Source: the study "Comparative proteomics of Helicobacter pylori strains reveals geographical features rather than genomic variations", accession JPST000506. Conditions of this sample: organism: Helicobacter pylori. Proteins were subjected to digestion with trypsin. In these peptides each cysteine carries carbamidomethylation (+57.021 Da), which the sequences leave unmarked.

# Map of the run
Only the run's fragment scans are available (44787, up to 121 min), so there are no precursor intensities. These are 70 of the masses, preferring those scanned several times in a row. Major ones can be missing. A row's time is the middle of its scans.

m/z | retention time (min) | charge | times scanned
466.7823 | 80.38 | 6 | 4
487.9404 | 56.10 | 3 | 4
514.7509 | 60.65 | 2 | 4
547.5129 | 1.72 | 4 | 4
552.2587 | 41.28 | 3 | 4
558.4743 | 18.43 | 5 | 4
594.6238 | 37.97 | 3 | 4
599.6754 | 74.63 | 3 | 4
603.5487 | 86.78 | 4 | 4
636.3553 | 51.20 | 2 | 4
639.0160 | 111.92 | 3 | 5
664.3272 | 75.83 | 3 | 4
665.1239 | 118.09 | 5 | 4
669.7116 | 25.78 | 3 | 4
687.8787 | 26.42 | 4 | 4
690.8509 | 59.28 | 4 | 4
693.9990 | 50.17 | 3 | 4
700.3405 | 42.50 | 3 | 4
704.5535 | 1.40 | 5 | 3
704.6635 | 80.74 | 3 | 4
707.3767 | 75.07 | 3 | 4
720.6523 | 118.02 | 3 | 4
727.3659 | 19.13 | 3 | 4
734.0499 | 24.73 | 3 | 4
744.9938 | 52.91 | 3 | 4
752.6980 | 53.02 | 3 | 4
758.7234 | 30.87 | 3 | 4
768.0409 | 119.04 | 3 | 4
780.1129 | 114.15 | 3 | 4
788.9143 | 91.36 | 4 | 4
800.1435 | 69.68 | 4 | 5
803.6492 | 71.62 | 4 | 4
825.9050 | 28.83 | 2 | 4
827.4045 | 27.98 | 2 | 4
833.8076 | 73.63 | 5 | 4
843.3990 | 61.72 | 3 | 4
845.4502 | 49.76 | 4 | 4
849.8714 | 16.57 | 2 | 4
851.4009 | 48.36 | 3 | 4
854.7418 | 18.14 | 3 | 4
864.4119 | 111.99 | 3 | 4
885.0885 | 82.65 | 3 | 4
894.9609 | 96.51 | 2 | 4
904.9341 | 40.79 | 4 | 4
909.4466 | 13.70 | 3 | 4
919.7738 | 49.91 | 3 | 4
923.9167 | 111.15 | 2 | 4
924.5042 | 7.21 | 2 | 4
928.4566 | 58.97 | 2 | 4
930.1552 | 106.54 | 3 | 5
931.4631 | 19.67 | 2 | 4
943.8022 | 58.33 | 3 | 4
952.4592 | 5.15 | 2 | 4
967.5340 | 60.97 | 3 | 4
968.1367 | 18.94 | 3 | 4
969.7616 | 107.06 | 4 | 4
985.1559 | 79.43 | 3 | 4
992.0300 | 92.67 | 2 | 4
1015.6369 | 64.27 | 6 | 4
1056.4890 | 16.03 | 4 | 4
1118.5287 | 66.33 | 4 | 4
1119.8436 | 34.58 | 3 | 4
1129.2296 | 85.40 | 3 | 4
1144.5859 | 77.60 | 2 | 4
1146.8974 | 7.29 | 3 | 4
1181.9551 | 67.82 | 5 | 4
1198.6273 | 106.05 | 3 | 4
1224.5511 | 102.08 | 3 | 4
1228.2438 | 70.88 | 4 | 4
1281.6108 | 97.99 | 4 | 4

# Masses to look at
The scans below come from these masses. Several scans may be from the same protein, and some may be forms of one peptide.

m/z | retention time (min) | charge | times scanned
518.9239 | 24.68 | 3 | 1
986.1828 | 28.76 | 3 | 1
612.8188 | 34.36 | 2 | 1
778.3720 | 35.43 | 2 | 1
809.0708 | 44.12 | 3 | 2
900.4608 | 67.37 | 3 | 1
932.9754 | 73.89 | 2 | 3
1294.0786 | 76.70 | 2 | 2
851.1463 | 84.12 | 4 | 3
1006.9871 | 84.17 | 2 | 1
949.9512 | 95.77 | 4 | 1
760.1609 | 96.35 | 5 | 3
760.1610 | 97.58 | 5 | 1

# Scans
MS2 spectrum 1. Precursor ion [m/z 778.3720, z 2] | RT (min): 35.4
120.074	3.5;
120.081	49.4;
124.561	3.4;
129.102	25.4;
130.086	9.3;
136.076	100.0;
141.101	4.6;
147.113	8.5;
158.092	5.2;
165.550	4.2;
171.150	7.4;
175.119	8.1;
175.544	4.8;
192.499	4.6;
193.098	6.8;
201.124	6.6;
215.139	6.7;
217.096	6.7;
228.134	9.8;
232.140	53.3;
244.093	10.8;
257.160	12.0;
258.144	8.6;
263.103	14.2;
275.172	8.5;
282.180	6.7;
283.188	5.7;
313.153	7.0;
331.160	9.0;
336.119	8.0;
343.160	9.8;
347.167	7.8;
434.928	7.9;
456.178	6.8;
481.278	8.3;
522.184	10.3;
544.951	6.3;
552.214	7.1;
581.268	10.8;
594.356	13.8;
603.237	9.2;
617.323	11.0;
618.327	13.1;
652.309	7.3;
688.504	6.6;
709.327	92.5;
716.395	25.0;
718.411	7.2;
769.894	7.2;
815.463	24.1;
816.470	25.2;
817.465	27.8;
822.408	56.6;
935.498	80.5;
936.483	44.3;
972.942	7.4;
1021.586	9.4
Interpreted peaks: 175.119 (y1 +R), 232.140 (y2 +G), 347.167 (y3 +N(deam)), 581.268 (y5 +FS), 652.309 (y6 +A), 709.327 (y7 +G), 822.408 (y8 +L), 935.498 (y9 +L), 263.103 (b2 +FD), 522.184 (b5 +SDG), 158.092 (y1-NH3), 603.237 (b6-H2O), 120.081 (immonium F)
Peptide call: FDSDGVLLGAFSN(deam)GR
Estimated probability: 99%
Alternative assignments: none
From: Flagellar hook protein FlgE (flgE, P50610)

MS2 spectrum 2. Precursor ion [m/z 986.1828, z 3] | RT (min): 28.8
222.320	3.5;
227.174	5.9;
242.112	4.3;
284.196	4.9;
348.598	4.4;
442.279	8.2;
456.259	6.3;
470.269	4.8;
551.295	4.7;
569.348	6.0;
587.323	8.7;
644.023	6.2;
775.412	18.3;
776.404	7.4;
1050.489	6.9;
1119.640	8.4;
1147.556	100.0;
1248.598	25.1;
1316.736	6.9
Interpreted peaks: 587.323 (y5), 775.412 (y7 +ST), 1050.489 (y10 +GSM), 1147.556 (y11 +P), 1248.598 (y12 +T), 227.174 (b2 +LI), 284.196 (b3 +G), 470.269 (b4 +W), 569.348 (b5 +V), 442.279 (a4), 242.112 (int. PGS), 456.259 (int. IGWV)
Peptide call: LIGWVGGVTH(ox)VIDTGSVTPGSMSTGQVQR picked at isotope +1
Estimated probability: 65%
Alternative assignments: LIGW(ox)VGGVTHVIDTGSVTPGSMSTGQVQR picked at isotope +1 (20%)
From: Acetone carboxylase subunit alpha (B0X64_08135, A0A293S2I2), if the peptide is right

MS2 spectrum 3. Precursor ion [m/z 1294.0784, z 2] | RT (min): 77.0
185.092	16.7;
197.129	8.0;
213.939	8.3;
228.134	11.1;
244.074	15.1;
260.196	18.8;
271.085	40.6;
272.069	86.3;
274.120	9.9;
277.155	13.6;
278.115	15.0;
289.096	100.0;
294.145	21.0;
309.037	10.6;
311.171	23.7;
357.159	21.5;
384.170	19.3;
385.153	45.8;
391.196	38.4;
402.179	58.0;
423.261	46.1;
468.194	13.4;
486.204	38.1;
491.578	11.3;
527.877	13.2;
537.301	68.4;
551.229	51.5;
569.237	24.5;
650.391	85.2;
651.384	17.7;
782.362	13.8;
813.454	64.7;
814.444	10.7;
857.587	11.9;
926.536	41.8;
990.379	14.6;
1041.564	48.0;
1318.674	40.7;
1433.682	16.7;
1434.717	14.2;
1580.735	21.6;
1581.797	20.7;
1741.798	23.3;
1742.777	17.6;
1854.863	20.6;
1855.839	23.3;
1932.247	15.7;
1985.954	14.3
Interpreted peaks: 260.196 (y2 +IK), 423.261 (y3 +Y), 537.301 (y4 +N), 650.391 (y5 +L), 813.454 (y6 +Y), 926.536 (y7 +L), 1041.564 (y8 +D), 1318.674 (y10 +NY), 1433.682 (y11 +D), 1580.735 (y12 +F), 1854.863 (y14 +NC), 289.096 (b2 +QC), 402.179 (b3 +I), 782.362 (y12-NH3²⁺), 271.085 (b2-H2O), 272.069 (b2-NH3), 384.170 (b3-H2O), 385.153 (b3-NH3), 486.204 (b4-NH3), 990.379 (b8-NH3), 228.134 (int. LN), 274.120 (int. CI), 277.155 (int. LY), 278.115 (int. NY), 391.196 (int. YLN)
Peptide call: QCITTENCFDNYDLYLNYIK
Estimated probability: 99%
Alternative assignments: none
From: Acetone carboxylase subunit alpha (B0X64_08135, A0A293S2I2)

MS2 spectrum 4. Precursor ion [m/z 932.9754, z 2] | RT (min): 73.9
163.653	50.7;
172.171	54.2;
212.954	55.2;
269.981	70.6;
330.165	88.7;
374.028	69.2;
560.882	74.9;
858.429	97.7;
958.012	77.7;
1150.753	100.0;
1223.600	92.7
Interpreted peaks: 1223.600 (y11), 330.165 (b3 +TDL)
Peptide call: TDLAIQGDGFFIISPDR
Estimated probability: 60%
Alternative assignments: none
From: Flagellar hook protein FlgE (flgE, P50610), if the peptide is right

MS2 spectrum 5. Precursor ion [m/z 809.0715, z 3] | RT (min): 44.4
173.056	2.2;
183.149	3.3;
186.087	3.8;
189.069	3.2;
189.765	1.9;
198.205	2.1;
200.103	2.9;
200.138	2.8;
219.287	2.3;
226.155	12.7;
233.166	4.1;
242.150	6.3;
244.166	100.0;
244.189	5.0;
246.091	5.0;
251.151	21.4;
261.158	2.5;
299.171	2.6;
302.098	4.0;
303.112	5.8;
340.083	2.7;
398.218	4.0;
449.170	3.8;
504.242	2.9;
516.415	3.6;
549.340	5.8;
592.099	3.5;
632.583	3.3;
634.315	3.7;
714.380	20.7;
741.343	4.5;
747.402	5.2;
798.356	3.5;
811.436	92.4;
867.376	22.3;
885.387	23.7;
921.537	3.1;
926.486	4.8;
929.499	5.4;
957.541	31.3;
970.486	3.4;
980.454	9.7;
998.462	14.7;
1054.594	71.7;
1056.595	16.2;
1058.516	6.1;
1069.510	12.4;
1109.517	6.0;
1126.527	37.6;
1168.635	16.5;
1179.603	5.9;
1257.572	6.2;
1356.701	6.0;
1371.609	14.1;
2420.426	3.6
Interpreted peaks: 244.166 (y2 +PK), 634.315 (y5 +QFD), 747.402 (y6 +L), 957.541 (y8 +PL), 1054.594 (y9 +P), 1168.635 (y10 +N), 1356.701 (y12 +GM), 714.380 (y13²⁺ +A), 251.151 (b2 +LH), 398.218 (b3 +F), 798.356 (b7), 885.387 (b8 +S), 998.462 (b9 +L), 1069.510 (b10 +A), 1126.527 (b11 +G), 1257.572 (b12 +M), 1371.609 (b13 +N), 226.155 (y2-H2O), 867.376 (b8-H2O), 980.454 (b9-H2O), 1109.517 (b11-NH3), 173.056 (int. DG), 189.069 (int. GM), 242.150 (int. LQ), 246.091 (int. MN), 303.112 (int. GMN), 504.242 (int. LQFD), 549.340 (int. PPLLQ)
Peptide call: LHFNNDGSLAGMNPPLLQFDPK
Estimated probability: 99%
Alternative assignments: none
From: Flagellar hook protein FlgE (flgE, P50610)

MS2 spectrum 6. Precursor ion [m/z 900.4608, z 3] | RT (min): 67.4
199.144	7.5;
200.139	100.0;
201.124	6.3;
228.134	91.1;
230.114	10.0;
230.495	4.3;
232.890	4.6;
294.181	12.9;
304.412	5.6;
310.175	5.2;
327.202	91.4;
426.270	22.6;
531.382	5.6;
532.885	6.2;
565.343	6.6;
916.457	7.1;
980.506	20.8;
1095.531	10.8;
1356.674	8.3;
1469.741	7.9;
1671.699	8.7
Interpreted peaks: 294.181 (y2 +FK), 980.506 (y9), 1095.531 (y10 +D), 1469.741 (y13 +NFL), 228.134 (b2 +NI), 327.202 (b3 +V), 426.270 (b4 +V), 310.175 (b3-NH3), 200.139 (a2), 199.144 (int. VV), 201.124 (int. VT), 230.114 (int. TQ)
Peptide call: NIVVTQAGTGAFANFLDGDKDVTAFK
Estimated probability: 90%
Alternative assignments: none
From: Flagellar hook protein FlgE (flgE, P50610)

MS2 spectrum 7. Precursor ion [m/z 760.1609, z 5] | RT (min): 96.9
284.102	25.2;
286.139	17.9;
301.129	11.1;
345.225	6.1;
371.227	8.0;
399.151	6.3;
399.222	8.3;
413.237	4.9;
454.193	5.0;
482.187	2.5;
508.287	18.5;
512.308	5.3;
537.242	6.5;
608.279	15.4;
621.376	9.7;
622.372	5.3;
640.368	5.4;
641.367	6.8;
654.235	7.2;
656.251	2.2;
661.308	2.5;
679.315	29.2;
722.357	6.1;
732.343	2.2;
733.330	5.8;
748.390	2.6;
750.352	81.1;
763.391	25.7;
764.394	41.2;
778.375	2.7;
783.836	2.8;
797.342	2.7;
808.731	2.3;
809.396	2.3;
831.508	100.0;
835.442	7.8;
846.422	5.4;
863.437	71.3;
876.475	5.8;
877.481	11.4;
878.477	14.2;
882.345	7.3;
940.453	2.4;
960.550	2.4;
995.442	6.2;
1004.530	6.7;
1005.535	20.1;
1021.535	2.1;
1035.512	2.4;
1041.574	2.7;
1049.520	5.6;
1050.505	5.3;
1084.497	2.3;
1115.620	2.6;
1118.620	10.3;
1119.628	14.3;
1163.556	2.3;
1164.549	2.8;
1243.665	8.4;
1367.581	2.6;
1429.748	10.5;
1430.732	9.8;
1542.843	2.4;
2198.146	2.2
Interpreted peaks: 286.139 (b3 +DGL), 537.242 (b5 +NH), 608.279 (b6 +A), 679.315 (b7 +A), 750.352 (b8 +A), 863.437 (b9 +I), 1049.520 (b10 +W), 1163.556 (b11 +N), 661.308 (b7-H2O), 732.343 (b8-H2O), 733.330 (b8-NH3), 722.357 (a8), 835.442 (a9), 399.151 (int. PEGD)
Peptide call: DGLNHAAAIWNPEGDMGDVEIWEMAEPLLYLGRN
Estimated probability: 60%
Alternative assignments: none
From: Acetone carboxylase subunit alpha (B0X64_08135, A0A293S2I2), if the peptide is right

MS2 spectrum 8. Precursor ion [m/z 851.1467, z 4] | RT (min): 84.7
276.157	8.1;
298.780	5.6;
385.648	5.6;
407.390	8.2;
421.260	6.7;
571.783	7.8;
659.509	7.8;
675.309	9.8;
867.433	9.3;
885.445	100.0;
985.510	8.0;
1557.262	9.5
Interpreted peaks: 276.157 (y2 +EK), 675.309 (y5 +FHD), 885.445 (y7 +PI), 867.433 (y7-H2O)
Peptide call: DIFTNNDCAIGNVHPCDIM(ox)TLVPIFHDEK
Estimated probability: 60%
Alternative assignments: none
From: Acetone carboxylase subunit alpha (B0X64_08135, A0A293S2I2), if the peptide is right

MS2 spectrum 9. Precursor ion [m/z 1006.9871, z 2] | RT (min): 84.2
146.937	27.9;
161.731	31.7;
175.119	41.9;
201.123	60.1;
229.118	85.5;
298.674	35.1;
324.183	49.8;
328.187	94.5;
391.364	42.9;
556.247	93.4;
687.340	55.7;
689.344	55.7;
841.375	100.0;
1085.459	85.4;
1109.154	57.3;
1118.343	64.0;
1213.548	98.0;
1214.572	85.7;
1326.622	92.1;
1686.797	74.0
Interpreted peaks: 175.119 (y1 +R), 556.247 (y4 +SYM), 1085.459 (y9), 1213.548 (y10 +K), 1326.622 (y11 +I), 229.118 (b2 +DL), 328.187 (b3 +V), 687.340 (b6 +MEV), 201.123 (a2)
Peptide call: DLVMEVIKEDGIDSYMR
Estimated probability: 99%
Alternative assignments: none
From: Acetone carboxylase subunit alpha (B0X64_08135, A0A293S2I2)

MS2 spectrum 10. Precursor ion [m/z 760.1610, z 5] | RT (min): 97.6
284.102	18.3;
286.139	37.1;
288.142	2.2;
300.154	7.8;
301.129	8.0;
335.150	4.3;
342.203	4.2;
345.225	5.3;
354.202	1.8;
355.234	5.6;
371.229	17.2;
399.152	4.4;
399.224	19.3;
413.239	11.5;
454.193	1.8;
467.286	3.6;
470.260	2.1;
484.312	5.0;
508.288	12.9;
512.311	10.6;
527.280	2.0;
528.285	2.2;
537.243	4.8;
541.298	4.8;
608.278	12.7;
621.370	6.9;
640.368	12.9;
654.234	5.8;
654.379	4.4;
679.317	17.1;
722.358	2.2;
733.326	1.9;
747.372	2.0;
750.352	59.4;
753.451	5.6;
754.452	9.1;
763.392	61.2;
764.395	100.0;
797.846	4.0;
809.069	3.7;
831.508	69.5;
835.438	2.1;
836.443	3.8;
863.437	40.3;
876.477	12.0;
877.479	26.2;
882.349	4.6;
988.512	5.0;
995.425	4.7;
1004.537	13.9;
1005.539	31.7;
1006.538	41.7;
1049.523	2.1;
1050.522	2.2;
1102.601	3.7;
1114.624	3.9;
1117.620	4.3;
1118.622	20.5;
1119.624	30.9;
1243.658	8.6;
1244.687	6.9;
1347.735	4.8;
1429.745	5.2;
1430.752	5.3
Interpreted peaks: -
Peptide call: not identified

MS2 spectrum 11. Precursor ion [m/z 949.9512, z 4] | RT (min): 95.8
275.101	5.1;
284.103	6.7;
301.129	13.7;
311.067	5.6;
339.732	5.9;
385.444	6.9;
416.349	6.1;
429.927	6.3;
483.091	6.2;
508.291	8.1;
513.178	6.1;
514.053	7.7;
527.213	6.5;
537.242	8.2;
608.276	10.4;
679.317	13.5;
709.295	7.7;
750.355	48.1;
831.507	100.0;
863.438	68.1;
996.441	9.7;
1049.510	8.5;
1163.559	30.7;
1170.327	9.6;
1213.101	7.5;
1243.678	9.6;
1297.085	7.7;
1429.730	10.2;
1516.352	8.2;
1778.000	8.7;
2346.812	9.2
Interpreted peaks: 537.242 (b5), 608.276 (b6 +A), 679.317 (b7 +A), 750.355 (b8 +A), 863.438 (b9 +I), 1049.510 (b10 +W), 1163.559 (b11 +N), 301.129 (int. WN)
Peptide call: DGLNHAAAIWNPEGDMGDVEIWEMAEPLLYLGRN
Estimated probability: 60%
Alternative assignments: none
From: Acetone carboxylase subunit alpha (B0X64_08135, A0A293S2I2), if the peptide is right

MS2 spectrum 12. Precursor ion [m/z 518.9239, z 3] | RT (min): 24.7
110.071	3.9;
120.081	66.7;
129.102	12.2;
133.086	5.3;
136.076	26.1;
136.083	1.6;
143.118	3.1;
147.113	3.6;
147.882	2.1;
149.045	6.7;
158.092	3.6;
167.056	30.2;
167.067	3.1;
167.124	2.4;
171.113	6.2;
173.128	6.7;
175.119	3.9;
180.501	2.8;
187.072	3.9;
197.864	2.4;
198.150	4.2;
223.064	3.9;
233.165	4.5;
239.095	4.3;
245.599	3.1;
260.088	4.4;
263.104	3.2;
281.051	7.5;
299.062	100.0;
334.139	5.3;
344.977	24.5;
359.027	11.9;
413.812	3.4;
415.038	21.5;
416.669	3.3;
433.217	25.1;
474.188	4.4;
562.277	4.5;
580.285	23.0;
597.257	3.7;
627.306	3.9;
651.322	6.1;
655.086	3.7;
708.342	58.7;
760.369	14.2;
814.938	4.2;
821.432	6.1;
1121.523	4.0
Against scan 1, the neutral mass is about 0.98 Da lighter. Recurring here: that scan's b2 and y1. Shifted by that mass: that scan's y5 to 580.285, y6 to 651.322, y7 to 708.342, y8 to 821.432.
Interpreted peaks: 175.119 (y1 +R), 433.217 (y4 +SNG), 580.285 (y5 +F), 651.322 (y6 +A), 708.342 (y7 +G), 821.432 (y8 +L), 263.104 (b2 +FD), 158.092 (y1-NH3), 562.277 (y5-H2O), 260.088 (int. SDG), 120.081 (immonium F)
Peptide call: FDSDGVLLGAFSNGR
Estimated probability: 99%
Alternative assignments: none
From: Flagellar hook protein FlgE (flgE, P50610)

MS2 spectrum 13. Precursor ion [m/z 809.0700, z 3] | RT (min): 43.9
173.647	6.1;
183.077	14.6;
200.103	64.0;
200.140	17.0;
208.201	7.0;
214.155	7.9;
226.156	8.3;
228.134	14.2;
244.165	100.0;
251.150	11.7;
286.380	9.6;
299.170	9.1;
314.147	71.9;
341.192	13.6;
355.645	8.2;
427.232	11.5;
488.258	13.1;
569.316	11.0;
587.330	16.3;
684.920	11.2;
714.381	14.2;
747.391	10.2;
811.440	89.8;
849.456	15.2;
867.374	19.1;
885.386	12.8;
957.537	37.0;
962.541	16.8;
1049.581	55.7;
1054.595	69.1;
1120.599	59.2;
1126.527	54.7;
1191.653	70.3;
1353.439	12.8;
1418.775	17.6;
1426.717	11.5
Same precursor as scan 5. Recurring here: scan 5's b2, b8, b11, y2, y8 and y9.
Interpreted peaks: 244.165 (y2 +PK), 957.537 (y8), 1054.595 (y9 +P), 251.150 (b2 +LH), 885.386 (b8), 1126.527 (b11 +LAG), 226.156 (y2-H2O), 867.374 (b8-H2O), 714.381 (int. PLLQFD)
Peptide call: LHFNNDGSLAGMNPPLLQFDPK
Estimated probability: 90%
Alternative assignments: none
From: Flagellar hook protein FlgE (flgE, P50610)

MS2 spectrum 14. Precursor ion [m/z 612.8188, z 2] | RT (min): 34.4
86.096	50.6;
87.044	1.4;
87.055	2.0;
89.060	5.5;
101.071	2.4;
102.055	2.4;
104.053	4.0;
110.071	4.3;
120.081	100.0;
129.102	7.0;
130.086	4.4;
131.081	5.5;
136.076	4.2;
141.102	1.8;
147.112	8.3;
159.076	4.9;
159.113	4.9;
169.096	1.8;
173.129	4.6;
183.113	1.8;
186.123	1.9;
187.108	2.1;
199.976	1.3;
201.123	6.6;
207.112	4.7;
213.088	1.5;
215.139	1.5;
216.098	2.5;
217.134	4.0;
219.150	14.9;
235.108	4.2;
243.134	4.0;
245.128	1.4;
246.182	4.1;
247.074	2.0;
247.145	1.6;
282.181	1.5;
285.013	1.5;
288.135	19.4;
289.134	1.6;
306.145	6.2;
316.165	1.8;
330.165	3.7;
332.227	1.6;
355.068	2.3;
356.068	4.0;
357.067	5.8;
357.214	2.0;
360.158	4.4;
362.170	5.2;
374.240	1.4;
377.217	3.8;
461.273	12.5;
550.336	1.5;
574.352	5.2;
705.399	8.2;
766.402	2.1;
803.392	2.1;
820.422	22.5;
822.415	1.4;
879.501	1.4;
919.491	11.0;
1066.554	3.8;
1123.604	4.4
Interpreted peaks: 147.112 (y1 +K), 246.182 (y2 +V), 374.240 (y3 +Q), 461.273 (y4 +S), 574.352 (y5 +L), 705.399 (y6 +M), 820.422 (y7 +D), 919.491 (y8 +V), 1066.554 (y9 +F), 159.076 (b2 +AS), 306.145 (b3 +F), 129.102 (y1-H2O), 130.086 (y1-NH3), 357.214 (y3-NH3), 803.392 (y7-NH3), 288.135 (b3-H2O), 131.081 (a2), 173.129 (int. LS-CO), 183.113 (int. LS-H2O), 201.123 (int. LS), 207.112 (int. SF-CO), 216.098 (int. SQ), 219.150 (int. FV-CO), 235.108 (int. SF), 247.074 (int. DM), 247.145 (int. FV), 360.158 (int. DML), 362.170 (int. FVD), 86.096 (immonium L/I), 101.071 (immonium Q), 104.053 (immonium M), 120.081 (immonium F)
Peptide call: ASFVDMLSQVK
Estimated probability: 99%
Alternative assignments: none
From: Flagellar hook protein FlgE (flgE, P50610)

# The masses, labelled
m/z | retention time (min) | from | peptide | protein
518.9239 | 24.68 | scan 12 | FDSDGVLLGAFSNGR | flgE
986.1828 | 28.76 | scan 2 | LIGWVGGVTH(ox)VIDTGSVTPGSMSTGQVQR picked at isotope +1 (uncertain) | Acetone carboxylase subunit alpha (A0A293S2I2), if the peptide is right
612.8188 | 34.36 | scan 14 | ASFVDMLSQVK | flgE
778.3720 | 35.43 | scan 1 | FDSDGVLLGAFSN(deam)GR | flgE
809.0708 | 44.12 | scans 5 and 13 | LHFNNDGSLAGMNPPLLQFDPK | flgE
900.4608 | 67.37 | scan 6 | NIVVTQAGTGAFANFLDGDKDVTAFK | flgE
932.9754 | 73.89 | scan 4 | TDLAIQGDGFFIISPDR (uncertain) | flgE, if the peptide is right
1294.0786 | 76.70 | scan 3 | QCITTENCFDNYDLYLNYIK | Acetone carboxylase subunit alpha (A0A293S2I2)
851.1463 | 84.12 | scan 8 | DIFTNNDCAIGNVHPCDIM(ox)TLVPIFHDEK (uncertain) | Acetone carboxylase subunit alpha (A0A293S2I2), if the peptide is right
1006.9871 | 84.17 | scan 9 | DLVMEVIKEDGIDSYMR | Acetone carboxylase subunit alpha (A0A293S2I2)
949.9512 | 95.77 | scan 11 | DGLNHAAAIWNPEGDMGDVEIWEMAEPLLYLGRN (uncertain) | Acetone carboxylase subunit alpha (A0A293S2I2), if the peptide is right
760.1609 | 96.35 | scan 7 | DGLNHAAAIWNPEGDMGDVEIWEMAEPLLYLGRN (uncertain) | Acetone carboxylase subunit alpha (A0A293S2I2), if the peptide is right
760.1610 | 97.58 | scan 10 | unassigned | -

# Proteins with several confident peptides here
- Scans 1, 5, 6, 12, 13 and 14: 4 peptides of Flagellar hook protein FlgE (flgE, P50610). These scans cover residues 39-49, 336-361, 538-559 and 608-622 of its 718 residues. Scan 4 may belong here too.
- Scans 3 and 9: 2 peptides of Acetone carboxylase subunit alpha (B0X64_08135, A0A293S2I2). These scans cover residues 233-249 and 592-611 of its 765 residues. Scans 2, 7, 8 and 11 may belong here too.